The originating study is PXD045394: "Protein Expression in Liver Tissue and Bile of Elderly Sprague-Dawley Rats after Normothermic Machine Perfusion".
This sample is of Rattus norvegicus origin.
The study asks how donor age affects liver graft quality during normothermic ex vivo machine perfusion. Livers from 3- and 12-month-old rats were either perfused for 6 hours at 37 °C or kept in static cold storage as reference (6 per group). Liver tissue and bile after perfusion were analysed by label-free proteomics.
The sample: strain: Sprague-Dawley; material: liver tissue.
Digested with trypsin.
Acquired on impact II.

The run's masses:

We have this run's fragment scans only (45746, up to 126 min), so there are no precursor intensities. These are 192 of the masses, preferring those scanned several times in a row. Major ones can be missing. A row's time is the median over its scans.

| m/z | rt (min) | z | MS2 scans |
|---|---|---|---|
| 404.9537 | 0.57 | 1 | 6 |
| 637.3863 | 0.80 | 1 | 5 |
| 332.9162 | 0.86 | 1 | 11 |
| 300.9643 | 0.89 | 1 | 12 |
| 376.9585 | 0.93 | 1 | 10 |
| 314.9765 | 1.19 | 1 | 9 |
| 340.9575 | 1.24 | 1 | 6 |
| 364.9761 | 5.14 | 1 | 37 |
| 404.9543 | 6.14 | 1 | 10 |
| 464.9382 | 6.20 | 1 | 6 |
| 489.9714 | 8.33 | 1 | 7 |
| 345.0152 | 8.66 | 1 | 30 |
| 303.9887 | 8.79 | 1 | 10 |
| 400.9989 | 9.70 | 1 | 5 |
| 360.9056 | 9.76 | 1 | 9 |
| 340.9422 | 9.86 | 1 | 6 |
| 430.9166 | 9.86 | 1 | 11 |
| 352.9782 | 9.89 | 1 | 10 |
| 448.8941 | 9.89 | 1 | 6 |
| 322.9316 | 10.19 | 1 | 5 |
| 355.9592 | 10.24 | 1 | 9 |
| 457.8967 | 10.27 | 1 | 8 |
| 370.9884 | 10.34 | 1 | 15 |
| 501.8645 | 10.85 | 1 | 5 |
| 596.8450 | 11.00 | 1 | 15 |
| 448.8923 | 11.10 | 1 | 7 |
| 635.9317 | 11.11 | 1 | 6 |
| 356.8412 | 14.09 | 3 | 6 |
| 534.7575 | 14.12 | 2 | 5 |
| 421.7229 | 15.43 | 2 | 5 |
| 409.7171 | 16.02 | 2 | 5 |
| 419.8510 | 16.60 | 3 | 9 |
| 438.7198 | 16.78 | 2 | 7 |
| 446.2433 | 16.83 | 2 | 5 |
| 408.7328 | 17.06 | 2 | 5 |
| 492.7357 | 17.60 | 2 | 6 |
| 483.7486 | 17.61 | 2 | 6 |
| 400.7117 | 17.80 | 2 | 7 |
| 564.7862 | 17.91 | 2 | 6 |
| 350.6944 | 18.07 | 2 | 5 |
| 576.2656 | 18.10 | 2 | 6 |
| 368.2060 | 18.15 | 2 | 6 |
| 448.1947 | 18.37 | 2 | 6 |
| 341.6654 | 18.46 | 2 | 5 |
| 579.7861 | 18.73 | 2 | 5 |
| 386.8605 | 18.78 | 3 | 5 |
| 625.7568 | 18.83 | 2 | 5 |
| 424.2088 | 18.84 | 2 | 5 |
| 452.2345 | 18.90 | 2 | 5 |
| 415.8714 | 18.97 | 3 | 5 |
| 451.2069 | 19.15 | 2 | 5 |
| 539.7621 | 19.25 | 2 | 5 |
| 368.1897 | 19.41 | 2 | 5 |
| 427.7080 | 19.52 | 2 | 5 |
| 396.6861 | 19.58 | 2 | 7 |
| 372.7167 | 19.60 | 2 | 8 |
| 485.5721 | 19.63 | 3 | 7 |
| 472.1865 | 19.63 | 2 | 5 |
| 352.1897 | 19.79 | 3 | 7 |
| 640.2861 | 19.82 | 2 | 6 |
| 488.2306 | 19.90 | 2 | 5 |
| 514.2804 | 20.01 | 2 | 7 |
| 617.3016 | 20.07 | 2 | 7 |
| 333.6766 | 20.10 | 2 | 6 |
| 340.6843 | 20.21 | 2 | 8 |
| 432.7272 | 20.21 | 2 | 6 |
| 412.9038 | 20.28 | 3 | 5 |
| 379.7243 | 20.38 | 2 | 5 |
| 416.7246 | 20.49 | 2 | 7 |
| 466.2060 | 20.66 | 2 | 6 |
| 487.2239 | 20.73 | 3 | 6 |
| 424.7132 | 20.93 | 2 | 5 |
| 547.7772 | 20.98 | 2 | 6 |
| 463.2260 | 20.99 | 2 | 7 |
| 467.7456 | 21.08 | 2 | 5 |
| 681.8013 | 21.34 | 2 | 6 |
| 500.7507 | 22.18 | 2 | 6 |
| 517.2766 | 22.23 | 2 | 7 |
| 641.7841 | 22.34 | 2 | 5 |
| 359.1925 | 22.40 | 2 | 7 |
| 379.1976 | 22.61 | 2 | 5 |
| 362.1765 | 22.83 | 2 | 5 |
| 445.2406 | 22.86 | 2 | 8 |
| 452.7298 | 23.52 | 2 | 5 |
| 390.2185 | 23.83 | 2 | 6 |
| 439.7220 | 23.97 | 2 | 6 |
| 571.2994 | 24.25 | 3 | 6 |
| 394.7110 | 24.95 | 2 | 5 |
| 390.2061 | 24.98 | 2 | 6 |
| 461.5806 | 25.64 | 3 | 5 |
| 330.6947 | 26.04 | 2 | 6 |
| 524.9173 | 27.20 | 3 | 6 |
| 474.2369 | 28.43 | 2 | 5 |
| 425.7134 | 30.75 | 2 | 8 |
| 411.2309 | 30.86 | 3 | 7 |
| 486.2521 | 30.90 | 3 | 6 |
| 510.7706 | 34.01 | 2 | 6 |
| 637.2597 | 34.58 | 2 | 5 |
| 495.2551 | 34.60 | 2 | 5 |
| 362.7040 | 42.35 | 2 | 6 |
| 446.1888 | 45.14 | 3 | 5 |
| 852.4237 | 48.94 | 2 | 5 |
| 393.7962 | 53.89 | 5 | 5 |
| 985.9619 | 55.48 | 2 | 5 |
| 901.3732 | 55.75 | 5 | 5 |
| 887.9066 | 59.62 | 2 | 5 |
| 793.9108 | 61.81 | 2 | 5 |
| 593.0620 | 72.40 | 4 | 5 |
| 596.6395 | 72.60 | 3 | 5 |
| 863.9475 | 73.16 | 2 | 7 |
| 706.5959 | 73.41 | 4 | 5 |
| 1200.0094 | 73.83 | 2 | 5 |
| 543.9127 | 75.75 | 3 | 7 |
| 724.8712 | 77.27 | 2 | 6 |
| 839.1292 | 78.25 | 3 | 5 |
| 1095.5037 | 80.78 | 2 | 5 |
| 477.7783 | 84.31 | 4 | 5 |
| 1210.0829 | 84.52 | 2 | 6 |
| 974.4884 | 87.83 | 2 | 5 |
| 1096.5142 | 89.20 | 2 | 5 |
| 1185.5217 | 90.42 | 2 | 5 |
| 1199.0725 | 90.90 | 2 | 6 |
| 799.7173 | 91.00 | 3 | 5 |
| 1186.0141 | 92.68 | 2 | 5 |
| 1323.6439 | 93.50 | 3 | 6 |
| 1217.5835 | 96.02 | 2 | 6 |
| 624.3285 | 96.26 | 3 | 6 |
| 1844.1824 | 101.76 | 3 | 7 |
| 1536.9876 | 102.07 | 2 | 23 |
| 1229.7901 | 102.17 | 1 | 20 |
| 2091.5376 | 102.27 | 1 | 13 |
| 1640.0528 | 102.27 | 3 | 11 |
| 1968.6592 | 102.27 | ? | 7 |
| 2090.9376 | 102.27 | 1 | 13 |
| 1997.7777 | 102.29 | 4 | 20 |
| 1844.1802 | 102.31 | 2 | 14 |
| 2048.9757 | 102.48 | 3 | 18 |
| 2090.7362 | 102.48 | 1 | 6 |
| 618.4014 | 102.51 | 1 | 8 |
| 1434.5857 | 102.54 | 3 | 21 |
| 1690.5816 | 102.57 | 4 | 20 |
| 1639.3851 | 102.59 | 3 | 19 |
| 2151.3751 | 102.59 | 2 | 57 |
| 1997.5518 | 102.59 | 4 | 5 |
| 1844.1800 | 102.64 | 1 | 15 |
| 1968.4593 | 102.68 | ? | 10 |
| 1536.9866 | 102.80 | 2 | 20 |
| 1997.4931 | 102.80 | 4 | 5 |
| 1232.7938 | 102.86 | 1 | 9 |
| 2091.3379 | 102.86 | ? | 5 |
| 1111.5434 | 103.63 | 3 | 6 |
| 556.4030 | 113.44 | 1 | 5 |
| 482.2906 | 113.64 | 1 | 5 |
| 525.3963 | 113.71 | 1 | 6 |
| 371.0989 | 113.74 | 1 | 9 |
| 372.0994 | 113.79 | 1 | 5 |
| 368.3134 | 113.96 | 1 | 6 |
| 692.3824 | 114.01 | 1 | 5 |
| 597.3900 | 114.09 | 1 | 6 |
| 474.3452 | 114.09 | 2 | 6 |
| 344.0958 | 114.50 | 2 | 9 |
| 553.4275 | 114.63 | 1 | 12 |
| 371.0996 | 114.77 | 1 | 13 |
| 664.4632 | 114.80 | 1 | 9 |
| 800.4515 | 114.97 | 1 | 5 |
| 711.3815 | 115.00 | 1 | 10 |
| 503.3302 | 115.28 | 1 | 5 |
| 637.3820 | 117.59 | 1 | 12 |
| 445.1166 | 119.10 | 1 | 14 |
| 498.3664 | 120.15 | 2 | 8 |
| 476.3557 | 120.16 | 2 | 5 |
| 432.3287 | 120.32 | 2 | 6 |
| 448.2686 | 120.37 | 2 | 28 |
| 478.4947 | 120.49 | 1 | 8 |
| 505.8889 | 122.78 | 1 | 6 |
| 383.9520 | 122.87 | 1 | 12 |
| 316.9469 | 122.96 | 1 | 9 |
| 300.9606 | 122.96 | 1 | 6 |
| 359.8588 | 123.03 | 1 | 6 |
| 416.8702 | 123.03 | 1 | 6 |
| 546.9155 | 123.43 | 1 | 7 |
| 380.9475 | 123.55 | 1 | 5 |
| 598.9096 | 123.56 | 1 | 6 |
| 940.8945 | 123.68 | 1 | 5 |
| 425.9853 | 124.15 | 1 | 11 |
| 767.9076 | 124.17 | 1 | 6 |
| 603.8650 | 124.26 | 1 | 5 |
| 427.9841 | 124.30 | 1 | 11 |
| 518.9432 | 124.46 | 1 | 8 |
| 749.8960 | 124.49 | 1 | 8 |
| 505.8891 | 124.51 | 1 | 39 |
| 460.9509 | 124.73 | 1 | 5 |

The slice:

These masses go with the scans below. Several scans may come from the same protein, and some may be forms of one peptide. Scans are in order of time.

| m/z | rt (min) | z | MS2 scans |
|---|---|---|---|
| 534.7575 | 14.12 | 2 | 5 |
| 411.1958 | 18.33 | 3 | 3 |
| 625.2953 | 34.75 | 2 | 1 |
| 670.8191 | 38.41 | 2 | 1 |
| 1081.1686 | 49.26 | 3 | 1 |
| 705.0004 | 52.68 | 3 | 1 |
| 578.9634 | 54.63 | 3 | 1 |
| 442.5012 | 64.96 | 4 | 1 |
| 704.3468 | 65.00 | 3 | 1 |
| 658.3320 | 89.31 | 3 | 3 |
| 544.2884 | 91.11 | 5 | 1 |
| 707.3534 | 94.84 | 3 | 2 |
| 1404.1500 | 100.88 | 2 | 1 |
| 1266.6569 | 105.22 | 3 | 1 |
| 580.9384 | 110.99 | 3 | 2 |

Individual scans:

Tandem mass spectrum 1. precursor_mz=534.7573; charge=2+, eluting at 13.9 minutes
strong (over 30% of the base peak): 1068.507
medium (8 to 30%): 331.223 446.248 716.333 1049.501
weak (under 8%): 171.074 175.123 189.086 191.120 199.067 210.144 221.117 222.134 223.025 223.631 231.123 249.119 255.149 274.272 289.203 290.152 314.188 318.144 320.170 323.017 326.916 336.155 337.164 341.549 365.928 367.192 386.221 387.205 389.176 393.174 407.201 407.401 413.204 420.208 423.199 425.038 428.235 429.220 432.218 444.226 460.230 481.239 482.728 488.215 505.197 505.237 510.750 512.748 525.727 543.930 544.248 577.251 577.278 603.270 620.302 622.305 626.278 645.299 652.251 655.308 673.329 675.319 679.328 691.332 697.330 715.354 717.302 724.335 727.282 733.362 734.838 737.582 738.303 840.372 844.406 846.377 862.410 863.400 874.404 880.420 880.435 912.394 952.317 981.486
Candidate peptides:
* STFATDDRR (confidence 0.99)
Assigned peaks:
ion	m/z
b2-H2O	171.074
b2	189.086
y2-NH3	314.188
b3-H2O	318.144
y2	331.223
b3	336.155
b4-H2O	389.176
y3-H2O	428.235
y3-NH3	429.220
y3	446.248
y8-NH3++	482.728
int. TDDR	488.215
y4-NH3	544.248
y5-NH3	645.299
y6-H2O	715.354
y6-NH3	716.333
y6	733.362
b7	738.303
y7-H2O	862.410
y7-NH3	863.400
y7	880.420
y8	981.486
p	1068.507

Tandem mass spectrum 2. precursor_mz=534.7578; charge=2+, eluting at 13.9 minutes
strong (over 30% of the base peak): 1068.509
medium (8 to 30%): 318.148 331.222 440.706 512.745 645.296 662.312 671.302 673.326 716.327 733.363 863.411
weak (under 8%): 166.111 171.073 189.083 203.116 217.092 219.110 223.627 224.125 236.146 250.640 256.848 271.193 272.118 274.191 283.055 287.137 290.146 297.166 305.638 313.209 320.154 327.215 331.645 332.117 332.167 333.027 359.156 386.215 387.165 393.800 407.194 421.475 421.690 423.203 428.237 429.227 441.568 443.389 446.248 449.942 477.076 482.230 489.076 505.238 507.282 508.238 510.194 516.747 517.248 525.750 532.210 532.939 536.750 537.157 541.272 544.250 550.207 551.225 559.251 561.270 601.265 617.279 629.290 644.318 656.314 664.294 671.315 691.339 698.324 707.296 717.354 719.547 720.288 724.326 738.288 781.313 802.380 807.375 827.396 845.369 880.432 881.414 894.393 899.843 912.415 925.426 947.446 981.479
The same precursor as scan 1 and at about the same time. The peaks in common include scan 1's b7, y2, y3, y6, y7 and y8.
Candidate peptides:
* STFATDDRR (confidence 0.99)
Assigned peaks:
ion	m/z
b2-H2O	171.073
y2-H2O	313.209
b3-H2O	318.148
y2	331.222
int. DDR	387.165
b4	407.194
y3-H2O	428.237
y3-NH3	429.227
y3	446.248
y8-H2O++	482.230
b5	508.238
p-H2O++	525.750
y4-NH3	544.250
y4	561.270
y5-H2O	644.318
y5-NH3	645.296
y5	662.312
y6-NH3	716.327
b7-H2O	720.288
y6	733.363
b7	738.288
y7-NH3	863.411
y7	880.432
b8	894.393
y8	981.479
p	1068.509

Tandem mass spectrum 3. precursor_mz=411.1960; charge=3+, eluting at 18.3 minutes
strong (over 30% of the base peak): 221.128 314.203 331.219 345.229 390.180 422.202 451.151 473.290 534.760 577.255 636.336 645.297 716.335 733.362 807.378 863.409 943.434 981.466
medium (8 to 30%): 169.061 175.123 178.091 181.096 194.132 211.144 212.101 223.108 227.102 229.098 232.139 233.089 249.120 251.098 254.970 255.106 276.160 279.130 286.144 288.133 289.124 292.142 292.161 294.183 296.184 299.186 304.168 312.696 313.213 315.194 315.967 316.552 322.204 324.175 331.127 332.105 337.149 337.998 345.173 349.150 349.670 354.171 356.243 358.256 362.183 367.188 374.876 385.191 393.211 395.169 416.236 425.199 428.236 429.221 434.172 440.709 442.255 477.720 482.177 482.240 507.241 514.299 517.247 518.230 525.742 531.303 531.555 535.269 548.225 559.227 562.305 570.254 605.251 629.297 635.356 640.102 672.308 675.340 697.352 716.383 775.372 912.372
Against scan 2, the neutral mass is about 163.07 Da heavier. Recurring here: scan 2's y2, y6 and y8. Shifted by that mass: that scan's b4 to 570.254 (b5 here).
Candidate peptides:
* YSTFATDDRR (confidence 0.98)
Assigned peaks:
ion	m/z
a2	223.108
b2-H2O	233.089
b2	251.098
y2	331.219
int. TDD	332.105
y6++	367.188
y3-H2O	428.236
y3-NH3	429.221
y7++	440.709
y8-H2O++	482.240
y9-H2O++	525.742
y9++	534.760
b5	570.254
y5-NH3	645.297
y6-NH3	716.335
y6	733.362
y7-NH3	863.409
y8	981.466

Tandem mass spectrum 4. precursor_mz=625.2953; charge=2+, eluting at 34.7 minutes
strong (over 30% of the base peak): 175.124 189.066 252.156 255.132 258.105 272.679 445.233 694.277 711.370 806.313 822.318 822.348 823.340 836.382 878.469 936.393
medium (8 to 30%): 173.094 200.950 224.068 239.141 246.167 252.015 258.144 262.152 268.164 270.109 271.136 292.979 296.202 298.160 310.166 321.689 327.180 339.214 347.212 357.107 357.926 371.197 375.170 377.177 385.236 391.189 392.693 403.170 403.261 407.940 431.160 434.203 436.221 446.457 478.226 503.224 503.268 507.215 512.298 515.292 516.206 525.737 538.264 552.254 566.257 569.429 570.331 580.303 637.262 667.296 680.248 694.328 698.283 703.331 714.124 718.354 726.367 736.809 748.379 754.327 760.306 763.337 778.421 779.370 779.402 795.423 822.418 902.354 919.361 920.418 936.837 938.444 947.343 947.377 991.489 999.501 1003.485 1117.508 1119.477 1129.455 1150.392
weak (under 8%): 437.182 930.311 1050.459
Candidate peptides:
* LSLNQGMDESR (confidence 0.99)
Assigned peaks:
ion	m/z
y2	262.152
b3-H2O	296.202
y3	391.189
y5	637.262
y6	694.277
b7-H2O	726.367
y7	822.348
y8-NH3	919.361
y8	936.393
y10-NH3	1119.477

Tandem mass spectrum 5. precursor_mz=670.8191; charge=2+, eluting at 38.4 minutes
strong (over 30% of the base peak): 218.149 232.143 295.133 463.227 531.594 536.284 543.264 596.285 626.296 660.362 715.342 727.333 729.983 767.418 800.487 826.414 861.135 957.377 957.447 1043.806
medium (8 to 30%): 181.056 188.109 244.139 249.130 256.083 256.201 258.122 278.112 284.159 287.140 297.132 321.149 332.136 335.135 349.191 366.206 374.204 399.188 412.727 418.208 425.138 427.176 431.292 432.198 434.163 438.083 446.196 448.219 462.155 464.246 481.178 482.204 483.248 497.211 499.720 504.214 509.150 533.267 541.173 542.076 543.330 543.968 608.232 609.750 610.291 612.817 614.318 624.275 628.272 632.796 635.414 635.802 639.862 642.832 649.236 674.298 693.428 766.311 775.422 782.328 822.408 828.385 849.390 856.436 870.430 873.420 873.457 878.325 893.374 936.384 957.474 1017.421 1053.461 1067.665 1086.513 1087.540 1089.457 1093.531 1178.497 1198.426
Candidate peptides:
* APGGTMVTYGGMAK (confidence 0.99)
Assigned peaks:
ion	m/z
y2	218.149
y3	349.191
y5	463.227
b6-H2O	497.211
b7-H2O	596.285
y6	626.296
b8	715.342
y7	727.333
y8	826.414
y9	957.447

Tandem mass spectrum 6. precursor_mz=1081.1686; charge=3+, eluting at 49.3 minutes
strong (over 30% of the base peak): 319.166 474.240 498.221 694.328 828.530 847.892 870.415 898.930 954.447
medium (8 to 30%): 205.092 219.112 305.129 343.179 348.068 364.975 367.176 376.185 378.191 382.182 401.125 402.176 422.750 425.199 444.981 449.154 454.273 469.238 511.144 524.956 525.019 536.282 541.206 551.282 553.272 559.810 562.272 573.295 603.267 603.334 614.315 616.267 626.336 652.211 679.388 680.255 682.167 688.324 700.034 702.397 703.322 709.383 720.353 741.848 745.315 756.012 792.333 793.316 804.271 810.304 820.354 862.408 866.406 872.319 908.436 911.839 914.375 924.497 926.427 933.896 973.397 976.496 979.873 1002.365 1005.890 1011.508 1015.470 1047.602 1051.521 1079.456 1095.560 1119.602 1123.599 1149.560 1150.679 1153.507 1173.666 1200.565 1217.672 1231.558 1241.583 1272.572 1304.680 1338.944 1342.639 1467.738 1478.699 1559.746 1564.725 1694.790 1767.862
Candidate peptides:
* DGGAEPLKDAPPGEAAAPGGGPGGGGSGGLSPEPSDR (confidence 0.60)
Assigned peaks:
ion	m/z
b8-NH3++	376.185
y4	474.240
y5	603.267
b15-H2O++	694.328
b15++	703.322
y20++	847.892
b9-NH3	866.406
b21++	908.436
b10	954.447
b11	1051.521
y14	1272.572
y20	1694.790

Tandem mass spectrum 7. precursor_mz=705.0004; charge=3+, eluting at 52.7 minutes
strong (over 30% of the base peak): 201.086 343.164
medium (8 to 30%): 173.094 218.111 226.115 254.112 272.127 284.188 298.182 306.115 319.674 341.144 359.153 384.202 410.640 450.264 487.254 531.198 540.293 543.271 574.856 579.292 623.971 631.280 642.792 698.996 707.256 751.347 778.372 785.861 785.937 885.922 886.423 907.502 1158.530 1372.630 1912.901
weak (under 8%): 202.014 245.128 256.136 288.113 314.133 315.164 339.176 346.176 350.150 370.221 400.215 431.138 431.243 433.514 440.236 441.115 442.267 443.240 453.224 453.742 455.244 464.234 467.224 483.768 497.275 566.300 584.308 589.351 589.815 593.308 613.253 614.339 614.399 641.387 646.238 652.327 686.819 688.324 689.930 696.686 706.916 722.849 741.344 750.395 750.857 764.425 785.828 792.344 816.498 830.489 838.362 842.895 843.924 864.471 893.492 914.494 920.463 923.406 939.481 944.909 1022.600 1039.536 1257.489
Candidate peptides:
* AEAASLAQSAGHEDWEVVSR (confidence 0.90)
Assigned peaks:
ion	m/z
a2	173.094
b2	201.086
y2-NH3	245.128
b3-H2O	254.112
b3	272.127
a4	315.164
b4	343.164
int. EAAS	359.153
int. SLAQ	400.215
y4-H2O	442.267
b6	543.271
y11++	642.792
p-H2O+++	698.996
y13-H2O++	741.344
y14++	785.861
y16++	885.922
y16++ isotope	886.423
y18	1912.901

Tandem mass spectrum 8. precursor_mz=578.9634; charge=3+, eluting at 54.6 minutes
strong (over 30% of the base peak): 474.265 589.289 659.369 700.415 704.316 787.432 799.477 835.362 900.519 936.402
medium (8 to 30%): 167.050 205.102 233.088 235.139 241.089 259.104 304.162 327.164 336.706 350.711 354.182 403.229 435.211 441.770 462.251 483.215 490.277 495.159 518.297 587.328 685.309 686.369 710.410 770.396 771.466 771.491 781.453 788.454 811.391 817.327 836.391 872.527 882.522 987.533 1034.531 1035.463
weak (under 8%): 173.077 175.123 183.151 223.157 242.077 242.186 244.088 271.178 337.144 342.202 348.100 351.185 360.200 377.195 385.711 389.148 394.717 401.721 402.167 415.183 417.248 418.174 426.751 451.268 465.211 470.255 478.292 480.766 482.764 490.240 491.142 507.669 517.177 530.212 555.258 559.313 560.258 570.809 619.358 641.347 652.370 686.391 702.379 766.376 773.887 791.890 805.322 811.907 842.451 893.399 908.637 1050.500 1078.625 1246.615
Candidate peptides:
* IGYRPLVTMDDAVER (confidence 0.99)
Assigned peaks:
ion	m/z
y2	304.162
b6-NH3++	342.202
b6++	350.711
y3	403.229
int. DAVE	415.183
b8-H2O++	441.770
y4	474.265
b4	490.277
b5	587.328
y5	589.289
b6	700.415
y6	704.316
y13-H2O++	773.887
b7	799.477
y14++	811.391
y7	835.362
a8	872.527
b8-H2O	882.522
b8	900.519
y8	936.402
y9	1035.463

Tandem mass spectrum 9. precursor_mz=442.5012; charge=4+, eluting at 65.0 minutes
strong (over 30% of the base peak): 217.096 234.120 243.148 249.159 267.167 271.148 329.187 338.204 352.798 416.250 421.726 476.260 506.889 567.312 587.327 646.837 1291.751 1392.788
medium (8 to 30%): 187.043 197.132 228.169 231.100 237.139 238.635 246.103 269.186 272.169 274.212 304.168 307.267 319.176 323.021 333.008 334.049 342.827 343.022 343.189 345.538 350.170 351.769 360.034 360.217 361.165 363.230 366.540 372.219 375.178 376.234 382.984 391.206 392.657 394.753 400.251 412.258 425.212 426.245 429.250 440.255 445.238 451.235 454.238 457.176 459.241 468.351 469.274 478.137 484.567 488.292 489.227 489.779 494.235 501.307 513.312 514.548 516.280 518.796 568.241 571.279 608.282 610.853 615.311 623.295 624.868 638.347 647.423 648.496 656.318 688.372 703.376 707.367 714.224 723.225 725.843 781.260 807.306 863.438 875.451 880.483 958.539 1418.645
Candidate peptides:
* NFLTAAIRPHGIFGPR (confidence 0.99)
Assigned peaks:
ion	m/z
a2	234.120
y4++	238.635
y2	272.169
y3	329.187
y4-NH3	459.241
b4	476.260
y9++	518.796
y11++	610.853
y13-NH3++	688.372
y8-NH3	863.438
y8	880.483
b12	1291.751
y13	1392.788

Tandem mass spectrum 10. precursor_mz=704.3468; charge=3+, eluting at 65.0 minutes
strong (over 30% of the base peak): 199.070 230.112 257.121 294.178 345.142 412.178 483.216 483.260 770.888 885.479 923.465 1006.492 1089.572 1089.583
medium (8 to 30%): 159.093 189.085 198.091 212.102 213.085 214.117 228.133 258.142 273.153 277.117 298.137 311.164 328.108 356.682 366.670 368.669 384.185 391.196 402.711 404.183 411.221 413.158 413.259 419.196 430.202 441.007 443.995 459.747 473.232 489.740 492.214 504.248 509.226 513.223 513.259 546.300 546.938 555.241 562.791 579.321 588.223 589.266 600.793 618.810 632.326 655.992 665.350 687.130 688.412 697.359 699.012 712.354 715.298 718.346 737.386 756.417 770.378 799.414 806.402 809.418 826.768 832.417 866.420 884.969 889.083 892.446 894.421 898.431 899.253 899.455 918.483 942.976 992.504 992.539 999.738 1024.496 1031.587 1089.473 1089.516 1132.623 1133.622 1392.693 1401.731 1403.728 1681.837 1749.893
Candidate peptides:
* ESVNAAFEMTLTEGNKLEK (confidence 0.99)
Assigned peaks:
ion	m/z
a2	189.085
b2-H2O	199.070
y2-H2O	258.142
b3-H2O	298.137
b4-H2O	412.178
b4-NH3	413.158
y8++	459.747
b5-H2O	483.216
b6-NH3	555.241
y11++	632.326
y6	688.412
y13++	770.378
y7-H2O	799.414
y15-H2O++	832.417
y16++	898.431
y8	918.483
y9	1031.587
y10	1132.623
y10 isotope	1133.622
y12	1392.693
y15	1681.837
Likely interfering peptide: TQDPAKAPNTPDVLEIEFK/3 at m/z 705.03, with b2 230.112, y2 294.178, b5 513.223, y5 665.350, b7 712.354, b10 1024.496, y9 1089.572

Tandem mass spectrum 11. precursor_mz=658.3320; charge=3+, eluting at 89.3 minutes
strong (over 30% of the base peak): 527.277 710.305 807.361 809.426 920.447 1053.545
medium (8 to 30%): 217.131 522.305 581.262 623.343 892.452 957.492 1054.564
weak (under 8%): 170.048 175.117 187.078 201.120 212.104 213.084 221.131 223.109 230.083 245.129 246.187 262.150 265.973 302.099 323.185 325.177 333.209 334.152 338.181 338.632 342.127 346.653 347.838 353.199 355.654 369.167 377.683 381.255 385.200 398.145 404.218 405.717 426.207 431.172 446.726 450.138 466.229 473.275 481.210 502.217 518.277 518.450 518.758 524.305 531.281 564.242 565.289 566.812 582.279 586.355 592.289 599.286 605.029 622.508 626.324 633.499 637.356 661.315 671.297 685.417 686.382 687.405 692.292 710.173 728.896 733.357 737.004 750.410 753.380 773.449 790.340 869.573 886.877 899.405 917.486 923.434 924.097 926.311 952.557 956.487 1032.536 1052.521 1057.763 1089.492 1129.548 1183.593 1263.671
Candidate peptides:
* HITNDEPIPFWTFLSR (confidence 0.99)
Assigned peaks:
ion	m/z
y1	175.117
int. LS	201.120
y2	262.150
int. FW	334.152
int. DEP	342.127
b6-H2O++	346.653
b6++	355.654
b4	466.229
y8-H2O++	518.277
y8-NH3++	518.758
y4	522.305
y8++	527.277
b5-NH3	564.242
b5	581.262
y5	623.343
b6-H2O	692.292
b6	710.305
b7-NH3	790.340
b7	807.361
y6	809.426
a8	892.452
b8	920.447
y7	956.487
y8	1053.545
y10	1263.671

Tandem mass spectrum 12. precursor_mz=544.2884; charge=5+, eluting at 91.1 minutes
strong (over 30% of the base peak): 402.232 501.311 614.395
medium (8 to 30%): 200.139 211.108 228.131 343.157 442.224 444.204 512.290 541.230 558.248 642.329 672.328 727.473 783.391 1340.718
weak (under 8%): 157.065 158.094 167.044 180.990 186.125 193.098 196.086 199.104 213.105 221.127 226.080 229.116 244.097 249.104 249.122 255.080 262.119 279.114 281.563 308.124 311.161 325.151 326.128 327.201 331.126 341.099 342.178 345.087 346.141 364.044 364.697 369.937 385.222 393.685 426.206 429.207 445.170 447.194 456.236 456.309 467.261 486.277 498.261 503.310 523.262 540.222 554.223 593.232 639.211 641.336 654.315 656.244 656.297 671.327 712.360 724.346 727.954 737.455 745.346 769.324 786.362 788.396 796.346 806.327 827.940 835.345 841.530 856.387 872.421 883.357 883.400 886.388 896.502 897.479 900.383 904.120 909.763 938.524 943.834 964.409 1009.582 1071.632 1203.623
Candidate peptides:
* NLVDFTFVENVVHGHILAAEHLSR (confidence 0.90)
Assigned peaks:
ion	m/z
y1-NH3	158.094
a2	200.139
b2-NH3	211.108
b2	228.131
b3	327.201
b4	442.224
y4	512.290
y5	641.336
b6-H2O	672.328
y6	712.360
y8	896.502
y9	1009.582
y12	1340.718
Likely interfering peptide: NLNSEIDNILVNLR/3 at m/z 542.96, with b3 342.178, b4 429.207, y4 501.311, b5 558.248, y5 614.395, b7 786.362

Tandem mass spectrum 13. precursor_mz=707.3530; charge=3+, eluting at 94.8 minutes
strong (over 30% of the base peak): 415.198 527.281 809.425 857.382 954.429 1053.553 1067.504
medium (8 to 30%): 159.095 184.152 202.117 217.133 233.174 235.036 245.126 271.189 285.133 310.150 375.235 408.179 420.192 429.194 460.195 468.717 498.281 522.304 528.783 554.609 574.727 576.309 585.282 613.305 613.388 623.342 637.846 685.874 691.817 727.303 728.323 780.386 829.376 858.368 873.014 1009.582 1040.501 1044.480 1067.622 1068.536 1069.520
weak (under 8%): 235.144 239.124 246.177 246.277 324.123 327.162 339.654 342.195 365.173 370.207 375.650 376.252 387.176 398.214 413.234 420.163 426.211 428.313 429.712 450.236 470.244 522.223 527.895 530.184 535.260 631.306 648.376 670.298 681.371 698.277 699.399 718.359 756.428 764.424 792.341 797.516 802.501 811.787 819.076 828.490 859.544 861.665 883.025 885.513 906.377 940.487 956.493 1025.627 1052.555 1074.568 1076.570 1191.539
Relative to scan 11, the neutral mass is about 147.06 Da heavier. Shared peaks include scan 11's y4, y5, y6, y7, y8 and y8++. Shifted by that mass, divided by the ion's charge: scan 11's b4 to 613.305 (b5 here), b5 to 728.323 (b6 here), b6 to 857.382 (b7 here), b6++ to 429.194 (b7++ here), b7 to 954.429 (b8 here).
Candidate peptides:
* FHITNDEPIPFWTFLSR (confidence 0.99)
Assigned peaks:
ion	m/z
y2-NH3	245.126
b2	285.133
y3	375.235
b3	398.214
b7-H2O++	420.192
b7++	429.194
b8-H2O++	468.717
y7-NH3++	470.244
y4	522.304
y8++	527.281
b5	613.305
y5	623.342
b6	728.323
y6	809.425
a7	829.376
b7	857.382
b8	954.429
y7	956.493
y8	1053.553
b9	1067.504

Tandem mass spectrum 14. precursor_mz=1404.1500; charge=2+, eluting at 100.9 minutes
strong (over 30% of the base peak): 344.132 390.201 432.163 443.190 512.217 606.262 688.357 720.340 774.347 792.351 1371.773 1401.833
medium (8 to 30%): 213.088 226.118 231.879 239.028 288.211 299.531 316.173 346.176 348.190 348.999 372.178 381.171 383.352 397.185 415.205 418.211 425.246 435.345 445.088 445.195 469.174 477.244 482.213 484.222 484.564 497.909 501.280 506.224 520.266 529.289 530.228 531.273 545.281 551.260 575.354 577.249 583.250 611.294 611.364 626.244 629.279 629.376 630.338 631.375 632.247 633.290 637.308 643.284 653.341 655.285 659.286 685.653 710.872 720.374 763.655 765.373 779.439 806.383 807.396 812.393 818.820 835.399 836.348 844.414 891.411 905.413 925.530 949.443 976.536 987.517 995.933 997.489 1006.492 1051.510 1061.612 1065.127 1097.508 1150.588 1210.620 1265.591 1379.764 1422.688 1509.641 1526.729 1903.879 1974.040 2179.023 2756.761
Candidate peptides:
* SVPDMVYLGSMTNFDVTFNWIQDK (confidence 0.90)
Assigned peaks:
ion	m/z
b4-H2O	381.171
y3	390.201
b5-H2O	512.217
b5	530.228
b6-H2O	611.294
b7-H2O	774.347
b7	792.351
y8	1051.510
y9	1150.588
y10	1265.591
y12	1526.729
y18	2179.023

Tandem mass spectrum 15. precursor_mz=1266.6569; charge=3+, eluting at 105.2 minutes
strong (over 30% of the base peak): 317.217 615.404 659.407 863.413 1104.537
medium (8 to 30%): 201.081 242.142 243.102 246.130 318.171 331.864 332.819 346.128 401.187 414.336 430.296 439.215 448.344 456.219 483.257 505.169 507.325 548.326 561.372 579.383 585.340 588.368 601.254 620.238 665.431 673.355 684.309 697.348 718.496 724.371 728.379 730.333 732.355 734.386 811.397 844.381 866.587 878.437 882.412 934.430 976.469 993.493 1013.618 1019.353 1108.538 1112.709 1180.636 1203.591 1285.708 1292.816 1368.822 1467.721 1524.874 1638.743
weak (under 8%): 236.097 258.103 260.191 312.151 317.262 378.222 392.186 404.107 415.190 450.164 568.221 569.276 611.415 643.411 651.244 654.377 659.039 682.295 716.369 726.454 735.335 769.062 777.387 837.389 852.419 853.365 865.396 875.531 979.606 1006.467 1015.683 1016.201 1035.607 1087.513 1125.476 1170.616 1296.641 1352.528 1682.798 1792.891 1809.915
Candidate peptides:
* MLVDFEQLQPGDSVIQNASNSGVGQAVIQIASALGLK (confidence 0.90)
Assigned peaks:
ion	m/z
y3	317.217
y4	430.296
y10++	507.325
y6	588.368
y7	659.407
b6	735.335
b7	863.413
b8	976.469
y10	1013.618
b9-NH3	1087.513
b9	1104.537
y11	1112.709
y14	1368.822

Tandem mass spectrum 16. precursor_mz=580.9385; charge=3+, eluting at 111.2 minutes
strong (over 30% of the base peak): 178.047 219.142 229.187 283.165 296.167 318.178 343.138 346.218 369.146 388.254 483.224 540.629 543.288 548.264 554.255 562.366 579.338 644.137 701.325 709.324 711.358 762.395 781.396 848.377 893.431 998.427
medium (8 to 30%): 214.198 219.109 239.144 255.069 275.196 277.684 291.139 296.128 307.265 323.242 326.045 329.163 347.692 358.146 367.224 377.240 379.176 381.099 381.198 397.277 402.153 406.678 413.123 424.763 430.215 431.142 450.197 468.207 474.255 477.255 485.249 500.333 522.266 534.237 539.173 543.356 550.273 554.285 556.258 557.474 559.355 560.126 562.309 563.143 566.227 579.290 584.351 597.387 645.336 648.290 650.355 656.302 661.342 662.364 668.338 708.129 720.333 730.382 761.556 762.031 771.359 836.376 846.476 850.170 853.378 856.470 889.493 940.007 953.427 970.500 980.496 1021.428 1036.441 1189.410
Against scan 10, this peptide measures about 370.22 Da lighter. Shifted by that mass: scan 10's y6 to 318.178 (y3 here), y8 to 548.264 (y5 here), y10 to 762.395 (y7 here).
Candidate peptides:
* ESVNAAFEMTLTEGNK (confidence 0.90)
Assigned peaks:
ion	m/z
y3	318.178
b5-H2O	483.224
y5	548.264
b6-H2O	554.255
y12++	656.302
y6	661.342
b7-H2O	701.325
y7	762.395
b8	848.377
y8	893.431

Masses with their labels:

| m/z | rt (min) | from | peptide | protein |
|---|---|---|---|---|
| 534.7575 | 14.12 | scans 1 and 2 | STFATDDRR | Echs1 |
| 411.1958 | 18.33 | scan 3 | YSTFATDDRR | Echs1 |
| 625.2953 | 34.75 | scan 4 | LSLNQGMDESR | Stbd1 |
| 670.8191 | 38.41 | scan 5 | APGGTMVTYGGMAK | Mecr |
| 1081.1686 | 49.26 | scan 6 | DGGAEPLKDAPPGEAAAPGGGPGGGGSGGLSPEPSDR (uncertain) | Stbd1, if the peptide is right |
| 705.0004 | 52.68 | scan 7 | AEAASLAQSAGHEDWEVVSR | Stbd1 |
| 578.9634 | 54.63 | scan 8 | IGYRPLVTMDDAVER | Nsdhl |
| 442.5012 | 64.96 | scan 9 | NFLTAAIRPHGIFGPR | Nsdhl |
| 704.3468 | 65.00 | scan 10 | ESVNAAFEMTLTEGNKLEK | Echs1 |
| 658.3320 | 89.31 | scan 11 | HITNDEPIPFWTFLSR | Nsdhl |
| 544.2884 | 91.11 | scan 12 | NLVDFTFVENVVHGHILAAEHLSR | Nsdhl |
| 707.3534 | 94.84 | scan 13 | FHITNDEPIPFWTFLSR | Nsdhl |
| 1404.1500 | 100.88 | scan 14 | SVPDMVYLGSMTNFDVTFNWIQDK | Erp44 |
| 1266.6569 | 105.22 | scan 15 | MLVDFEQLQPGDSVIQNASNSGVGQAVIQIASALGLK | Mecr |
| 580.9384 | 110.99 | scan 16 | ESVNAAFEMTLTEGNK | Echs1 |

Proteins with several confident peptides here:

- Scans 1, 2, 3, 10 and 16: 4 peptides of Enoyl-CoA hydratase, mitochondrial (Echs1, P14604). These scans cover residues 242-260 and 264-273 of its 290 residues.
- Scans 4 and 7: 2 peptides of Starch-binding domain-containing protein 1 (Stbd1, Q5FVN1). These scans cover residues 170-189 and 207-217 of its 333 residues. Scan 6 may belong here too.
- Scans 5 and 15: 2 peptides of Enoyl-[acyl-carrier-protein] reductase, mitochondrial (Mecr, Q9Z311). These scans cover residues 174-210 and 277-290 of its 373 residues.
- Scans 8, 9, 11, 12 and 13: 5 peptides of Sterol-4-alpha-carboxylate 3-dehydrogenase, decarboxylating (Nsdhl, Q5PPL3). These scans cover residues 181-196, 222-245, 254-270 and 336-350 of its 362 residues.